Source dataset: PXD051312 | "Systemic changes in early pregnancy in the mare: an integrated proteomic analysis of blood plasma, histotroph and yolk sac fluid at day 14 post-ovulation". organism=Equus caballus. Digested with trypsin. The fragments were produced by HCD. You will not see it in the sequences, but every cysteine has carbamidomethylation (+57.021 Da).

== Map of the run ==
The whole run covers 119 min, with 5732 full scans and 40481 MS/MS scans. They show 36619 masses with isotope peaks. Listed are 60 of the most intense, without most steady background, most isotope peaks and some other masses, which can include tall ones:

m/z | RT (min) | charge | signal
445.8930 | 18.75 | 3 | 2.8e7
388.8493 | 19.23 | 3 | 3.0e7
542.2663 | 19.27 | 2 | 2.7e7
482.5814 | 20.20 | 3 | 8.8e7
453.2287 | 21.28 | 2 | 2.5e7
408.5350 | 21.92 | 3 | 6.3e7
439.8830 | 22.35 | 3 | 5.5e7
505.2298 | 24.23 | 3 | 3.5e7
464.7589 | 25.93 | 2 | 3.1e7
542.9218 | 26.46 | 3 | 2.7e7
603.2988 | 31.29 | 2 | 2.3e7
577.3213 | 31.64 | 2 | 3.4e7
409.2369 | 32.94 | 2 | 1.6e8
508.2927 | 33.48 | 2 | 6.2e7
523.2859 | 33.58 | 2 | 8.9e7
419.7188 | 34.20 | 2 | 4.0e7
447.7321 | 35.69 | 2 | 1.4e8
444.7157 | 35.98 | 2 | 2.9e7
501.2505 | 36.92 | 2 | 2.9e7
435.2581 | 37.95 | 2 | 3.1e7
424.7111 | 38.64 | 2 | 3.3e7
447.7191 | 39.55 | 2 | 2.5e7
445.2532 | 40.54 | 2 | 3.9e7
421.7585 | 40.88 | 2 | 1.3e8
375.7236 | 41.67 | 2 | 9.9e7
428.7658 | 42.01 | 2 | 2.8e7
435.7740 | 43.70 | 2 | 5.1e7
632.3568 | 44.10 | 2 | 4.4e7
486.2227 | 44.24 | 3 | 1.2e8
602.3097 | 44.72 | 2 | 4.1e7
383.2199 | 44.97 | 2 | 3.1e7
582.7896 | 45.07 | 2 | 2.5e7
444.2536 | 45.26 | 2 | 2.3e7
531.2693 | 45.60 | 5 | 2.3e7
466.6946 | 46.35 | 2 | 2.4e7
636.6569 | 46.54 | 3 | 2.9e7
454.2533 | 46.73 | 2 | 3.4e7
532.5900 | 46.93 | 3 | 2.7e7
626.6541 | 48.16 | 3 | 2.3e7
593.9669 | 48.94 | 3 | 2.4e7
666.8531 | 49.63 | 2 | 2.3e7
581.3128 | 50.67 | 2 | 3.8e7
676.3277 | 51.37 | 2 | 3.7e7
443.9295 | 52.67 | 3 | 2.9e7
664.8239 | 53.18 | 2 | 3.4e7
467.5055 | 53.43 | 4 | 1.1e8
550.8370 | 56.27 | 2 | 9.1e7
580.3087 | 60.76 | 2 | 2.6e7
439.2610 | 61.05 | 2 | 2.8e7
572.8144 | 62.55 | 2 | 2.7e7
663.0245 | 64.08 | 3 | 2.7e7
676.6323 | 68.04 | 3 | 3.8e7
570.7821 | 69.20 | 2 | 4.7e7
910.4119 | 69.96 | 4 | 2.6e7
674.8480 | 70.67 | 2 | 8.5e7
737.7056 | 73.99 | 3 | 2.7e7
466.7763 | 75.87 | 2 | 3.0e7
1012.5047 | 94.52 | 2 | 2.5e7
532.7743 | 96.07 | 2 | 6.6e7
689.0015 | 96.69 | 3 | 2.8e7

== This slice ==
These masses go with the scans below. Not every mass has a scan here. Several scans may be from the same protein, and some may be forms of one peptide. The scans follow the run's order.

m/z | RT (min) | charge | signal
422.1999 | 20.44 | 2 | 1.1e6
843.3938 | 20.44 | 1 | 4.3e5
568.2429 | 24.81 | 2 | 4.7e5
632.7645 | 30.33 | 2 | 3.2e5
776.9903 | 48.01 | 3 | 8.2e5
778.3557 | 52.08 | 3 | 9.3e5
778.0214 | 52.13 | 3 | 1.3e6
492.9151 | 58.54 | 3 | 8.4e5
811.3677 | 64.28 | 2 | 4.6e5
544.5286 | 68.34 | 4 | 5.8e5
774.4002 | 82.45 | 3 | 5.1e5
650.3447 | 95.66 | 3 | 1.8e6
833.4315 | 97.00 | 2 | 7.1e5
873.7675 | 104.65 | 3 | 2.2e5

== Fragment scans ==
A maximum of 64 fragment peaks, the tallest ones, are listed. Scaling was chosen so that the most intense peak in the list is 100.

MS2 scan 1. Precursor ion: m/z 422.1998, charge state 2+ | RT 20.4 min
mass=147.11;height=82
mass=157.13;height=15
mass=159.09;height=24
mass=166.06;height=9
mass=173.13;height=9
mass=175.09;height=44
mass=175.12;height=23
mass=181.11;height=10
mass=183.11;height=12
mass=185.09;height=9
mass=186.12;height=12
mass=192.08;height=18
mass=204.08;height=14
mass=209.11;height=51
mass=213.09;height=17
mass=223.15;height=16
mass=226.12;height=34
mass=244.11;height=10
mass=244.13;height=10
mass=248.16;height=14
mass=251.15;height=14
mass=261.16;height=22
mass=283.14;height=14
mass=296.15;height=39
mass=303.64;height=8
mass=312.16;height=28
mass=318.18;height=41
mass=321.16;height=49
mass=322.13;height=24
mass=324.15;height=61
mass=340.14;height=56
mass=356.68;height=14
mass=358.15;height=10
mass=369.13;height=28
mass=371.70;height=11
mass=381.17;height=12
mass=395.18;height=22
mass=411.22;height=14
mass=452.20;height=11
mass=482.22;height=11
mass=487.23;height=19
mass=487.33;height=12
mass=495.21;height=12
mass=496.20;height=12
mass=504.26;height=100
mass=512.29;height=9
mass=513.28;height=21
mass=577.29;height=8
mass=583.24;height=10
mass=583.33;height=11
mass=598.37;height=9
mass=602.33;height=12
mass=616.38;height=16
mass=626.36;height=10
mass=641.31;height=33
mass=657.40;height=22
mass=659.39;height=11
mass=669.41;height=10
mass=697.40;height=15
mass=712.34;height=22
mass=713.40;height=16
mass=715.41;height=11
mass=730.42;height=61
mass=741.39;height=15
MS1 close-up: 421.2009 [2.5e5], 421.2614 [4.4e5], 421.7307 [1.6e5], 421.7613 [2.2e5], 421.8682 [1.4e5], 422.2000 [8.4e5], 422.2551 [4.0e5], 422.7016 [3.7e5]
Possible sequences: {"MAHWGNK": "99%"}
Source protein: Glutathione S-transferase (A0A9L0SR64)
Matched peaks:
y(4)	504.26
y(1)	147.11
b(3)	340.14
y(5)++	321.16
a(2)	175.09
y(3)	318.18
y(5)	641.31
b(3)-H2O	322.13
W immonium	159.09
int AHW	395.18
y(2)	261.16
y(4)-NH3	487.23
y(6)++	356.68
int HWG	381.17
int AHWG	452.20
b(5)	583.24
int WGN	358.15
y(2)-NH3	244.13
Another precursor seems to contribute: LNERLAK (2+), giving y(4) 487.33, b(4) 513.28, y(5) 616.38, b(5) 626.36, b(6) 697.40, y(6) 730.42

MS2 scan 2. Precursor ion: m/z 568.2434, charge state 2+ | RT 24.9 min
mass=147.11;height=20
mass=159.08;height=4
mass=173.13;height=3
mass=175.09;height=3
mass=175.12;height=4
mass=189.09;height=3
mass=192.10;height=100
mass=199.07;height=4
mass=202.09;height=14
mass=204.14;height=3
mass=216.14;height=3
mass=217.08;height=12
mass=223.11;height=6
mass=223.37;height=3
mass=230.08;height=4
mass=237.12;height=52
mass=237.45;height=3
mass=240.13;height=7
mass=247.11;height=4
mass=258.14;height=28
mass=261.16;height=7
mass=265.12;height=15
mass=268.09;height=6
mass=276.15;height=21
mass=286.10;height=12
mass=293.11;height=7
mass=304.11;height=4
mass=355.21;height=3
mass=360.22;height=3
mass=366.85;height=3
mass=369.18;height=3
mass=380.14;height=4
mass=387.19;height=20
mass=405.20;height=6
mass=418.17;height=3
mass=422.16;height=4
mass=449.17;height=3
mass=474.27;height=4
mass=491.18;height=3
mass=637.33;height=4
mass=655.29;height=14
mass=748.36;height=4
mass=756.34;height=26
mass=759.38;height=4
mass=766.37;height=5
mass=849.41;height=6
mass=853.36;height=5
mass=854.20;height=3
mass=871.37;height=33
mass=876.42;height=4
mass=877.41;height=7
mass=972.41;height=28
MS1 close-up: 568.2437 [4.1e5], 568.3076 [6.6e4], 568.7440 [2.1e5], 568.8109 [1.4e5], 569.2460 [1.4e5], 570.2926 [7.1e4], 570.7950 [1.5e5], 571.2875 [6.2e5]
Possible sequences: {"YTDTSYEEK": "99%"}
Source protein: Glutathione S-transferase (A0A9L0SR64)
Matched peaks:
a(2)	237.12
y(7)	871.37
y(8)	972.41
y(2)-H2O	258.14
y(6)	756.34
y(2)	276.15
y(3)-H2O	387.19
y(1)	147.11
b(2)	265.12
y(5)	655.29
int TD	217.08
int DTS-H2O	286.10
int YE	293.11
y(3)	405.20
y(7)-H2O	853.36
b(3)	380.14
int YEE	422.16
b(2)-H2O	247.11
int DTS	304.11
int TD-H2O	199.07
int TS	189.09

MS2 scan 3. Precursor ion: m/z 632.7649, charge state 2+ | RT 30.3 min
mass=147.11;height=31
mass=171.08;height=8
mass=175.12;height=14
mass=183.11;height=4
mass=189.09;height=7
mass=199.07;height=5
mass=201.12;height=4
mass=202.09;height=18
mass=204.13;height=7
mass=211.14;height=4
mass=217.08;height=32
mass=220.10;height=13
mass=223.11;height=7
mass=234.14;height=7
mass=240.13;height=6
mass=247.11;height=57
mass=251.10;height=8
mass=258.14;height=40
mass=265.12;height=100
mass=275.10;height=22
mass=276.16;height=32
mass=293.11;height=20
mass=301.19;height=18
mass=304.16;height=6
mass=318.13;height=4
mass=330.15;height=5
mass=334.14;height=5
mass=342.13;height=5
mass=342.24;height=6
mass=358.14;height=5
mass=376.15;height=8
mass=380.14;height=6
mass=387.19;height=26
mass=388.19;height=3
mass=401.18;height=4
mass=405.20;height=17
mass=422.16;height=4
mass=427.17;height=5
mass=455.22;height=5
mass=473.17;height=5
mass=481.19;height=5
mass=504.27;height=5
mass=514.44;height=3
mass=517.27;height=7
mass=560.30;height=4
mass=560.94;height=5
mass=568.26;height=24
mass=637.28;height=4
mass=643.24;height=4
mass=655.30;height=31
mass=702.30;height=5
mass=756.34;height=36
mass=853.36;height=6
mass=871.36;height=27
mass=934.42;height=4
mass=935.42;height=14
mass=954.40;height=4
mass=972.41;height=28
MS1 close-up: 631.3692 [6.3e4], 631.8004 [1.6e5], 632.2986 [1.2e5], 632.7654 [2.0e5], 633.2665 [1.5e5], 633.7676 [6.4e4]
Compared with scan 2, this peptide measures about 129.04 Da heavier. Recurring here: that scan's y(1), y(2), y(3), y(5), y(6), y(7) and y(8).
Possible sequences: {"EYTDTSYEEK": "99%"}
Source protein: Glutathione S-transferase (A0A9L0SR64)
Matched peaks:
a(2)	265.12
y(2)-H2O	258.14
y(6)	756.34
y(2)	276.16
int TD	217.08
y(5)	655.30
y(1)	147.11
y(8)	972.41
y(7)	871.36
y(3)-H2O	387.19
y(4)	568.26
b(2)-H2O	275.10
b(2)	293.11
y(3)	405.20
b(3)-H2O	376.15
int TS-H2O	171.08
int SY	251.10
int TS	189.09
int SY-CO	223.11
int YTD	380.14
y(7)-H2O	853.36
int YTDT	481.19
int TD-H2O	199.07
int YEE	422.16
y(8)-H2O	954.40
int TDT	318.13
y(5)-H2O	637.28

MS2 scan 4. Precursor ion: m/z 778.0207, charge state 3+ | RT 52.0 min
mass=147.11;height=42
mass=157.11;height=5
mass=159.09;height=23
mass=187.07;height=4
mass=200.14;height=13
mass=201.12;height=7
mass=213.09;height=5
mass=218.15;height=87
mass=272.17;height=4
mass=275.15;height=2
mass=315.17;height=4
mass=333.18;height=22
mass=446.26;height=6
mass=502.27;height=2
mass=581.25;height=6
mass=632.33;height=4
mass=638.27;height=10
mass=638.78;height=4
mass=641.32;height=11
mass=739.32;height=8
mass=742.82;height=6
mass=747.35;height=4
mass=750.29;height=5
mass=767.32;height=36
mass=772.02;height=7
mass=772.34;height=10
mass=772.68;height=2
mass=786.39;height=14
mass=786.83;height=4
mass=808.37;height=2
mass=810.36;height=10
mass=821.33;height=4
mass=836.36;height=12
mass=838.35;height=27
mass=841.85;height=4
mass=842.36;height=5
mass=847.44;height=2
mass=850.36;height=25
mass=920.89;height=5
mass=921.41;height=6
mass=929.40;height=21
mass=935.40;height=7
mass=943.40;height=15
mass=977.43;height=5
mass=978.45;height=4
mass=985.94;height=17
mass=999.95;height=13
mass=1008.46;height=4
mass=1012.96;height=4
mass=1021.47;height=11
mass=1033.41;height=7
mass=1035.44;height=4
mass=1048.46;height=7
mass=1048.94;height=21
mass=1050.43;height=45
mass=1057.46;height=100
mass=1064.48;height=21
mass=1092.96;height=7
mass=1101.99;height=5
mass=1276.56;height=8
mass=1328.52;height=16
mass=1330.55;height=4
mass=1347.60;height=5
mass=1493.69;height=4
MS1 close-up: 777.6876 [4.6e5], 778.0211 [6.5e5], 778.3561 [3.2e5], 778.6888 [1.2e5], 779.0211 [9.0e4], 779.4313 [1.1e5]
Possible sequences: {"RYTCGEAPDYDRSQWLDAK at M+1": "99%"}
Source protein: Glutathione S-transferase (A0A9L0SR64)
Matched peaks:
b(17)++	1057.46
y(2)	218.15
b(9)	1050.43
y(1)	147.11
b(6)	767.32
b(7)	838.35
b(14)++	850.36
W immonium	159.09
y(3)	333.18
b(17)-NH3++	1048.94
b(11)	1328.52
b(15)++	943.40
b(16)++	999.95
y(2)-H2O	200.14
y(10)++	641.32
a(7)	810.36
b(5)	638.27
a(6)	739.32
b(18)++	1092.96
y(2)-NH3	201.12
p-NH3+++	772.02
b(17)-H2O++	1048.46
b(8)	935.40
b(9)-NH3	1033.41
b(12)++	742.82
b(4)	581.25
y(4)	446.26
int PD	213.09
b(14)-NH3++ M+1	842.36
b(6)-NH3	750.29
y(12)	1493.69
y(5)	632.33
b(14)-NH3++	841.85
y(3)-H2O	315.17
b(7)-NH3	821.33
y(12)++	747.35
int GE	187.07
y(8)++	502.27
y(7)	847.44

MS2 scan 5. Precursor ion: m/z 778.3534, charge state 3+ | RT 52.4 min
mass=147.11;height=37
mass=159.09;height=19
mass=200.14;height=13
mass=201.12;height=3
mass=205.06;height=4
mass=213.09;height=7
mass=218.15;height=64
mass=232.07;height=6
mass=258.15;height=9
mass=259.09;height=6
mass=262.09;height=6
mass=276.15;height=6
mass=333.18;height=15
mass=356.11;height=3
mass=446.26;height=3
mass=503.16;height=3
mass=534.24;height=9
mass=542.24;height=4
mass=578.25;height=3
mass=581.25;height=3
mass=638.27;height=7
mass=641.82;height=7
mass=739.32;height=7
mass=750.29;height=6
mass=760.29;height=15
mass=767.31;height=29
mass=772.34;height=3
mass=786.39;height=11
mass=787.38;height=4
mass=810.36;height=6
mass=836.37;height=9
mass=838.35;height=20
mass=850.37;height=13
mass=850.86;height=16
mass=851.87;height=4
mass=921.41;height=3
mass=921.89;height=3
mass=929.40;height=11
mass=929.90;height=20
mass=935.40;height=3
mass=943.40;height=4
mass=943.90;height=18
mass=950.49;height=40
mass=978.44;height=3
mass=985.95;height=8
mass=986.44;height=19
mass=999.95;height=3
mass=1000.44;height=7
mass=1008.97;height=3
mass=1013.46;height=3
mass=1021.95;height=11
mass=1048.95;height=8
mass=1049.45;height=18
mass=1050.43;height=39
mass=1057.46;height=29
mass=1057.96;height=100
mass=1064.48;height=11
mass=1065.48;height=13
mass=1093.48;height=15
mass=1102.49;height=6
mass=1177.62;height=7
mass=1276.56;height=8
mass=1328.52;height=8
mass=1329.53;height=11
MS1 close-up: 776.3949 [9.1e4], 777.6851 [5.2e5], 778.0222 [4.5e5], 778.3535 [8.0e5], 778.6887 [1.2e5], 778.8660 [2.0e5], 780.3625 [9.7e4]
Possible sequences: {"RYTCGEAPDYDRSQWLDAK at M+2": "70%", "RYTCGEAPDYDRSQ[Deamidated]WLDAK at M+1": "30%"}
Deamidation and a 13C precursor both add about 1 Da.
Source protein: Glutathione S-transferase (A0A9L0SR64)
Matched peaks (best match):
b(17)++ M+1	1057.96
y(2)	218.15
b(9)	1050.43
y(1)	147.11
b(17)++	1057.46
b(6)	767.31
b(7)	838.35
W immonium	159.09
b(17)-NH3++ M+1	1049.45
b(15)++ M+1	943.90
y(3)	333.18
b(14)++	850.37
y(2)-H2O	200.14
b(17)-NH3++	1048.95
b(11)	1328.52
b(5)	638.27
a(6)	739.32
b(16)++ M+1	1000.44
a(7)	810.36
b(6)-NH3	750.29
b(15)++	943.40
y(2)-NH3	201.12
y(4)	446.26
b(16)++	999.95
b(8)	935.40
b(4)	581.25

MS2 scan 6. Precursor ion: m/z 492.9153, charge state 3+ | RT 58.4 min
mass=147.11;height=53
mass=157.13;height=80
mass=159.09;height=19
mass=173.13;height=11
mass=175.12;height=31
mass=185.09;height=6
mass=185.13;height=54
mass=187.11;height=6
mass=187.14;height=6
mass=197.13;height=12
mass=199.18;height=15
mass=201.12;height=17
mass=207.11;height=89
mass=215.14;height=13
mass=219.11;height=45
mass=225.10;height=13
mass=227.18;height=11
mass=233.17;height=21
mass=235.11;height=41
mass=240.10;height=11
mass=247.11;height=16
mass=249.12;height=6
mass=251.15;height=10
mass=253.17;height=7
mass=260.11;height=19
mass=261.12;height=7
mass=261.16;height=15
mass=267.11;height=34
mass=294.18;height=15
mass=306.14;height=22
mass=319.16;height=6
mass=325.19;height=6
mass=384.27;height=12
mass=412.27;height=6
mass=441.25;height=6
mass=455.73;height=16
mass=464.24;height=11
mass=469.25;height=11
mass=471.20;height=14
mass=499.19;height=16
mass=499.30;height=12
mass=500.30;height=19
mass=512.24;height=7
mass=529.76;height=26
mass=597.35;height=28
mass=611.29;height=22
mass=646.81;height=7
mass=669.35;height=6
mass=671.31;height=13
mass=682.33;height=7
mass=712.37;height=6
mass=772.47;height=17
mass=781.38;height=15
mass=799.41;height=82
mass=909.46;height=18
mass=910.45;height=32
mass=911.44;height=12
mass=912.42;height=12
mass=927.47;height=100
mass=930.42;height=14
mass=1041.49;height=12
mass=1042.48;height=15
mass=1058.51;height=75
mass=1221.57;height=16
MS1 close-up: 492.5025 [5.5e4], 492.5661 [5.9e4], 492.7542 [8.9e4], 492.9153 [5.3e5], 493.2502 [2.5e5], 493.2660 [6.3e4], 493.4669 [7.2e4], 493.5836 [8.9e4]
Possible sequences: {"IAAYMQSDRFFK": "99%"}
Source protein: Glutathione S-transferase (A0A9L0SR64)
Matched peaks:
y(7)	927.47
int AY-CO	207.11
y(6)	799.41
a(2)	157.13
y(8)	1058.51
b(2)	185.13
y(1)	147.11
int AY	235.11
y(7)-NH3	910.45
y(4)	597.35
y(8)++	529.76
int AAY	306.14
y(9)++	611.29
int MQ	260.11
y(7)-H2O	909.46
y(9)	1221.57
y(7)-NH3++	455.73
y(2)	294.18
y(8)-NH3	1041.49
y(7)++	464.24
y(10)++	646.81
y(11)++	682.33
y(5)	712.37
y(3)	441.25

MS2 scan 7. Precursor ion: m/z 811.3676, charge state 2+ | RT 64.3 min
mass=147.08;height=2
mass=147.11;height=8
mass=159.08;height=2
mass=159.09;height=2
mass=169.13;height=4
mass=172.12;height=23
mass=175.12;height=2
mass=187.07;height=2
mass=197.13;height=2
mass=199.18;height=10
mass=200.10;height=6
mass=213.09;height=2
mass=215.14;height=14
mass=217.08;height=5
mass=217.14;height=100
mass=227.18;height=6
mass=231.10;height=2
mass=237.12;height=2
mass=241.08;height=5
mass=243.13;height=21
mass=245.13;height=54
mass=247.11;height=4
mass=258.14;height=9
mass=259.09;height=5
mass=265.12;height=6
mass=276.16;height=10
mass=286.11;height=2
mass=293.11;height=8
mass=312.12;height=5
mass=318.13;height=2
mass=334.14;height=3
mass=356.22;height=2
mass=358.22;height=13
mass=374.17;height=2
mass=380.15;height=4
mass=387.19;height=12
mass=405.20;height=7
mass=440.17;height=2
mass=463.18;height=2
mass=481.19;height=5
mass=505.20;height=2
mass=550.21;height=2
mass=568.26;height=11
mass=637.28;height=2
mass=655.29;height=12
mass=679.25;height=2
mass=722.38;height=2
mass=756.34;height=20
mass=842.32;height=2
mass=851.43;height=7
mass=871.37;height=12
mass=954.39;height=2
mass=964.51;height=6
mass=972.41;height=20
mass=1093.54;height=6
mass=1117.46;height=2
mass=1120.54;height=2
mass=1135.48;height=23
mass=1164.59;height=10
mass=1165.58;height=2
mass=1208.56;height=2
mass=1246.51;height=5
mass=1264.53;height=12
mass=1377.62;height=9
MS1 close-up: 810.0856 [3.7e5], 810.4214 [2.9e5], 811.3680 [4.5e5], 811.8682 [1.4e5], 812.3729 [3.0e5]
Relative to scan 3, this peptide measures about 357.21 Da heavier. The peaks in common include scan 3's y(1), y(2), y(3), y(4), y(5), y(6), y(7) and y(8).
Possible sequences: {"MLLEYTDTSYEEK": "99%"}
Source protein: Glutathione S-transferase (A0A9L0SR64)
Matched peaks:
a(2)	217.14
b(2)	245.13
y(9)	1135.48
int LE	243.13
y(6)	756.34
y(8)	972.41
int LE-CO	215.14
b(3)	358.22
y(10)	1264.53
y(7)	871.37
y(3)-H2O	387.19
y(5)	655.29
y(4)	568.26
int LL-CO	199.18
y(2)	276.16
y(2)-H2O	258.14
y(1)	147.11
int EY	293.11
y(3)	405.20
int YT	265.12
int LL	227.18
int EE	259.09
y(10)-H2O	1246.51
int TD	217.08
int YTDT	481.19
int EE-H2O	241.08
int YTD	380.15
int YT-H2O	247.11
int EE-CO	231.10
y(5)-H2O	637.28
int TDT	318.13
int LLE	356.22
int YT-CO	237.12
y(9)-H2O	1117.46

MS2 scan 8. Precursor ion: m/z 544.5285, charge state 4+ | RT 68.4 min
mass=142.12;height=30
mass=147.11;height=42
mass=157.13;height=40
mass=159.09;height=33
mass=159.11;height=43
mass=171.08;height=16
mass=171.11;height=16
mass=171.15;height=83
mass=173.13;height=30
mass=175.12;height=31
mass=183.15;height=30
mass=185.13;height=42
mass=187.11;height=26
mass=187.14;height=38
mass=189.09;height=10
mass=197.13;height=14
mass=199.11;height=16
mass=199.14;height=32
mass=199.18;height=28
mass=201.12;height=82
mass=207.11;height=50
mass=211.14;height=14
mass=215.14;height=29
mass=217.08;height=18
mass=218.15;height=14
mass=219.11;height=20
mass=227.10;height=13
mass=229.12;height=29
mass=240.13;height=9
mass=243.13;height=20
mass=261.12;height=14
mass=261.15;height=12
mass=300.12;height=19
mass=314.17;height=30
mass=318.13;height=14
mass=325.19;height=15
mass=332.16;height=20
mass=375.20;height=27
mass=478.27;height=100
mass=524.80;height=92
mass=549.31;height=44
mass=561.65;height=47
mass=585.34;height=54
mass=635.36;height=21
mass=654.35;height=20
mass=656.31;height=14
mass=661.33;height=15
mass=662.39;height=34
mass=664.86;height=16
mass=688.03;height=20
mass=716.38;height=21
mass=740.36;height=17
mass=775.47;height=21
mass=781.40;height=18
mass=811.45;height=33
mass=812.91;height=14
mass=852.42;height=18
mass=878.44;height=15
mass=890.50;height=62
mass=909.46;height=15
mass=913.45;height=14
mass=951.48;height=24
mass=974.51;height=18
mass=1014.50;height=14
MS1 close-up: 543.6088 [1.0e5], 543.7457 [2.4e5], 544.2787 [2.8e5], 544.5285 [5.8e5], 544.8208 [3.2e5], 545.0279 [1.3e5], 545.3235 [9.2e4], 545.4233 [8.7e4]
Possible sequences: {"IAAYMQSDRFFKMPINNK at M+1": "90%"}
Source protein: Glutathione S-transferase (A0A9L0SR64)
Matched peaks:
y(5)	585.34
b(2)	185.13
y(1)	147.11
a(2)	157.13
y(3)	375.20
y(6)	716.38
y(8)-NH3	974.51
y(14)++	878.44
y(13)++	812.91
b(17)++	1014.50
y(2)	261.15

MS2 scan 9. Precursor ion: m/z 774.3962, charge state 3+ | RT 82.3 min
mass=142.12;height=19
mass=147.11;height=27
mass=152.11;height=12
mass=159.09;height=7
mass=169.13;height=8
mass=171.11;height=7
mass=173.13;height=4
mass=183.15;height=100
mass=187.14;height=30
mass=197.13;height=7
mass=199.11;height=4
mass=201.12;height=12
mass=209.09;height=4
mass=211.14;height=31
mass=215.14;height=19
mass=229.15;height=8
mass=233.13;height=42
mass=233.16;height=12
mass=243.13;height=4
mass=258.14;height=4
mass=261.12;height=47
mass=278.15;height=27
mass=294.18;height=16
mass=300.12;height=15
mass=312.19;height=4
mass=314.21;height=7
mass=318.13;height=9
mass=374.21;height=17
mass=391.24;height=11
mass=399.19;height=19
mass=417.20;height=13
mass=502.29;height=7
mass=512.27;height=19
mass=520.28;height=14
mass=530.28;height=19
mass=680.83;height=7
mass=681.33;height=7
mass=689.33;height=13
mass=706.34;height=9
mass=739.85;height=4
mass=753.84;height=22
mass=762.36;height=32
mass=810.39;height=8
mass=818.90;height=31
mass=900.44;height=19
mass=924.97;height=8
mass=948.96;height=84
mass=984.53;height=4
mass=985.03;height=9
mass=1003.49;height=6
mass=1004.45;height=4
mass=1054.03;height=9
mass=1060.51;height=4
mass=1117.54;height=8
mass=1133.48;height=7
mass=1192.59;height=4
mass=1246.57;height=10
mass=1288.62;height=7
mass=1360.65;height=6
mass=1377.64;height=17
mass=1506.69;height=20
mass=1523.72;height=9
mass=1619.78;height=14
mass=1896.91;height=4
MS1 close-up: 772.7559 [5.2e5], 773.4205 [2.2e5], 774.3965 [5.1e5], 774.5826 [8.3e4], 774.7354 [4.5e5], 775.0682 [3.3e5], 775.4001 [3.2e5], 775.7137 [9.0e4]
Possible sequences: {"LTPIPYIYGSRGPAEADELMK": "99%"}
Source protein: Glucose-6-phosphate 1-dehydrogenase (G6PD, F7DMG5)
Matched peaks:
int PI-CO	183.15
y(17)++	948.96
y(2)-NH3	261.12
y(14)++	762.36
int PI	211.14
y(15)++	818.90
a(2)	187.14
y(2)	278.15
y(1)	147.11
y(14)-NH3++	753.84
y(14)-NH3	1506.69
y(16)++	900.44
b(2)	215.14
y(3)-NH3	374.21
b(3)-H2O	294.18
y(4)	520.28
y(15)-NH3	1619.78
y(3)	391.24
y(6)	706.34
y(14)	1523.72
y(19)++	1054.03
y(15)-NH3++	810.39
b(2)-H2O	197.13
int TP-CO	171.11
y(13)++ M+1	681.33
y(13)++	680.83
y(13)	1360.65
int TP	199.11
int EL	243.13
y(10)	1060.51
b(3)	312.19
y(17)	1896.91

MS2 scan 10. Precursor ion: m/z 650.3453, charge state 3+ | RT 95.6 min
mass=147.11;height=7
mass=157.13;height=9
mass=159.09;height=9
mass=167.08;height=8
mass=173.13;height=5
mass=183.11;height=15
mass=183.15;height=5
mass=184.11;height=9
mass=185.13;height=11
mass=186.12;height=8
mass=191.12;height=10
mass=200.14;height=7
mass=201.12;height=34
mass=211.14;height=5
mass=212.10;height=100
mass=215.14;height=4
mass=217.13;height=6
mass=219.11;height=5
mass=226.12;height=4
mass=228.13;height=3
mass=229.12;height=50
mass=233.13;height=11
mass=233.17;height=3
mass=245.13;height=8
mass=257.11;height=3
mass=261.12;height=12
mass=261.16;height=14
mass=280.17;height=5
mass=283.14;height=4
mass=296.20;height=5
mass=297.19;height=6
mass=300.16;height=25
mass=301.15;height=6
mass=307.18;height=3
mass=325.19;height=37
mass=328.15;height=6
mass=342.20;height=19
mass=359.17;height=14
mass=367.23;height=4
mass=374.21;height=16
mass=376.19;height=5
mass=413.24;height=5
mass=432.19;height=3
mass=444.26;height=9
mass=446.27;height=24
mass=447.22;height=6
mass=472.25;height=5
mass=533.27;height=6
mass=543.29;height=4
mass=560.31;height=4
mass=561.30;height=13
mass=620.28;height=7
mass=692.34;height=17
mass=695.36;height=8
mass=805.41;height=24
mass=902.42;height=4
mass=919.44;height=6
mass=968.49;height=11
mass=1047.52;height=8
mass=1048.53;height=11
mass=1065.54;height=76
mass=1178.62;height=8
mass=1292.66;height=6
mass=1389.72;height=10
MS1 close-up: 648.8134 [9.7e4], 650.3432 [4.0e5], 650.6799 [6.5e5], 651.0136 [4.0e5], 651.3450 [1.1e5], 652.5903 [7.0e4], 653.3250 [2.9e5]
Possible sequences: {"LDLAFPNLPYLMDGKNK": "99%"}
Source protein: Glutathione S-transferase (A0A9L0SR64)
Matched peaks:
int PN	212.10
y(9)	1065.54
b(2)	229.12
int PNL	325.19
a(2)	201.12
int DLA	300.16
y(4)	446.27
b(3)	342.20
y(6)	692.34
int LPY	374.21
y(2)	261.16
int FPN	359.17
y(5)	561.30
int PY	261.12
int PY-CO	233.13
y(8)	968.49
y(9)-H2O M+1	1048.53
int LA	185.13
int AF-CO	191.12
y(12)	1389.72
int PN-CO	184.11
int LA-CO	157.13
y(12)++	695.36
y(9)-H2O	1047.52
y(10)	1178.62
int GK	186.12
int FP	245.13
int NL-CO	200.14
y(1)	147.11
int PYLMD	620.28
int FP-CO	217.13
y(9)++	533.27
y(11)	1292.66
int DLAF	447.22
int LP-CO	183.15
int AF	219.11
int LP	211.14
b(4)	413.24
int FPNL	472.25
b(5)	560.31
y(5)-H2O	543.29
int MDGK	432.19
int NL	228.13

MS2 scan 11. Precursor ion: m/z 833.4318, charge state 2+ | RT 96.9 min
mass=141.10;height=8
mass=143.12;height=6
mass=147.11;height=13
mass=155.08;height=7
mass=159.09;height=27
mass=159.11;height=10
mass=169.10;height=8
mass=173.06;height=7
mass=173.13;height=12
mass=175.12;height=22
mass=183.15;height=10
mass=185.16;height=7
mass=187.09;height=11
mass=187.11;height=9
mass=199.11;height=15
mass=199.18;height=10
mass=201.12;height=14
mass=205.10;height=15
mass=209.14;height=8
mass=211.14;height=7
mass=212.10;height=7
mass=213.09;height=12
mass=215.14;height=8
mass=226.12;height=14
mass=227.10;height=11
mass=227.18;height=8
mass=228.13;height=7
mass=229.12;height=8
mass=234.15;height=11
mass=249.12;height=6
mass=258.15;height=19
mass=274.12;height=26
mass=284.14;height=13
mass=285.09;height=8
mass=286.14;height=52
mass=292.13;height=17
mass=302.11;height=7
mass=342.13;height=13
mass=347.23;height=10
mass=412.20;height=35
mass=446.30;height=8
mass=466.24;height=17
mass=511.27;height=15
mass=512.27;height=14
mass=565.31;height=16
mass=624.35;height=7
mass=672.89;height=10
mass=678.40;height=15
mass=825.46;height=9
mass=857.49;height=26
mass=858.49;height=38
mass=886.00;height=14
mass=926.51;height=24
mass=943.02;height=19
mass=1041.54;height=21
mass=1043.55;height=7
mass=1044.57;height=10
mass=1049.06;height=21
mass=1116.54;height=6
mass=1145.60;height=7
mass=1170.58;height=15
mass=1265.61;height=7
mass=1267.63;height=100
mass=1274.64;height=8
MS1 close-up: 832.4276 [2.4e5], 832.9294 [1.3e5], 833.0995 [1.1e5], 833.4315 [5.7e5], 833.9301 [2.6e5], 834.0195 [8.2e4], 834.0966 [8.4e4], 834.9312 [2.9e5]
Possible sequences: {"DGLLPEDTFIVGYAR": "99%"}
Source protein: Glucose-6-phosphate 1-dehydrogenase (G6PD, F7DMG5)
Matched peaks:
y(11)	1267.63
b(3)	286.14
y(8)	926.51
y(1)	175.12
y(9)	1041.54
a(3)	258.15
int GYA	292.13
y(4)	466.24
y(5)	565.31
y(10)	1170.58
y(6)	678.40
y(9)-H2O++	512.27
int PED	342.13
y(7)	825.46
b(2)	173.06

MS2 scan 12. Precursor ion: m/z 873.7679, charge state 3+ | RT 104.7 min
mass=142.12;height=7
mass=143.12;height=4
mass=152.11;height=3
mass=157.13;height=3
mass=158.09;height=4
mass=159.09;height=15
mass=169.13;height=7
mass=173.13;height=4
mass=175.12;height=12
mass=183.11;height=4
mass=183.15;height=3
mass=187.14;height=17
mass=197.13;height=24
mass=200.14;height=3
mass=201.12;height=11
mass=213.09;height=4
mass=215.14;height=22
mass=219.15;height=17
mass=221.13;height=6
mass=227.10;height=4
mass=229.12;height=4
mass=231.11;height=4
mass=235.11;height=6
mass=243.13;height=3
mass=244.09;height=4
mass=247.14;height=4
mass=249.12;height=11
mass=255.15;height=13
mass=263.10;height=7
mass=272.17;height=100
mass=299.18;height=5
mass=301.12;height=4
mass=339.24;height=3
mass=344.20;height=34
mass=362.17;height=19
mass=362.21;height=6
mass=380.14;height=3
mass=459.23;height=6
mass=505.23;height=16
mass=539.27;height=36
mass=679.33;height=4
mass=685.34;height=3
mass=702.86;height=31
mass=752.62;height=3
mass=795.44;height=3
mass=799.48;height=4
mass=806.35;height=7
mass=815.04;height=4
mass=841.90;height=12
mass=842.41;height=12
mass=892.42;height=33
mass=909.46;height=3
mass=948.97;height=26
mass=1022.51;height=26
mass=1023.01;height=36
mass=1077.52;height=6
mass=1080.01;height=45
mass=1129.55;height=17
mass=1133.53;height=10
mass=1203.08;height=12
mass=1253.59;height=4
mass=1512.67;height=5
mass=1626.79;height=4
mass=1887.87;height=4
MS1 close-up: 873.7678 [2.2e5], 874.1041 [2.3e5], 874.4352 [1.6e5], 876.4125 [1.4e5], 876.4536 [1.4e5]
Possible sequences: {"LTFVDFLTYDVLDQNRMFEPR": "99%"}
Source protein: Glutathione S-transferase (A0A9L0SR64)
Matched peaks:
y(2)	272.17
y(17)++	1080.01
y(16)++ M+1	1023.01
y(8)++	539.27
b(3)-H2O	344.20
y(14)++	892.42
y(11)++	702.86
y(16)++	1022.51
y(15)++	948.97
b(2)-H2O	197.13
b(2)	215.14
int FVD	362.17
a(2)	187.14
y(18)++	1129.55
int FV-CO	219.15
y(2)-NH3	255.15
y(19)++	1203.08
y(1)	175.12
y(13)++	841.90
int LD-CO	201.12
int TF	249.12
int DF	263.10
int TF-CO	221.13
int DF-CO	235.11
y(8)	1077.52
b(3)	362.21
int LD	229.12
int DQ	244.09
int TF-H2O	231.11
int FV	247.14
y(1)-NH3	158.09
y(20)++	1253.59
y(5)	679.33
int EP	227.10
int TYD	380.14

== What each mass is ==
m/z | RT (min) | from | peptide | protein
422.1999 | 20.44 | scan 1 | MAHWGNK | Glutathione S-transferase (A0A9L0SR64)
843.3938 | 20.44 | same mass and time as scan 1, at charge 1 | MAHWGNK | Glutathione S-transferase (A0A9L0SR64)
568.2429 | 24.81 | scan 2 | YTDTSYEEK | Glutathione S-transferase (A0A9L0SR64)
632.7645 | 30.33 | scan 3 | EYTDTSYEEK | Glutathione S-transferase (A0A9L0SR64)
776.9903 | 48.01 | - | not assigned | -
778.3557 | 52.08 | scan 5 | RYTCGEAPDYDRSQWLDAK at M+2 (uncertain) | Glutathione S-transferase (A0A9L0SR64)
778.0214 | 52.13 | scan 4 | RYTCGEAPDYDRSQWLDAK at M+1 | Glutathione S-transferase (A0A9L0SR64)
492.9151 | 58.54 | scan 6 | IAAYMQSDRFFK | Glutathione S-transferase (A0A9L0SR64)
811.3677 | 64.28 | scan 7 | MLLEYTDTSYEEK | Glutathione S-transferase (A0A9L0SR64)
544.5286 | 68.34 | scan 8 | IAAYMQSDRFFKMPINNK at M+1 | Glutathione S-transferase (A0A9L0SR64)
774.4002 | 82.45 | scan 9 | LTPIPYIYGSRGPAEADELMK | G6PD
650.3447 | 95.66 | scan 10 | LDLAFPNLPYLMDGKNK | Glutathione S-transferase (A0A9L0SR64)
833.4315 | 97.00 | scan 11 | DGLLPEDTFIVGYAR | G6PD
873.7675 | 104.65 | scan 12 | LTFVDFLTYDVLDQNRMFEPR | Glutathione S-transferase (A0A9L0SR64)

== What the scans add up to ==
- Scans 1, 2, 3, 4, 5, 6, 7, 8, 10 and 12: 9 peptides of Glutathione S-transferase (A0A9L0SR64). These scans cover residues 182-213, 216-232, 316-336 and 357-381 of its 384 residues.
- Scans 9 and 11: 2 peptides of Glucose-6-phosphate 1-dehydrogenase (G6PD, F7DMG5). These scans cover residues 98-112 and 517-537 of its 555 residues.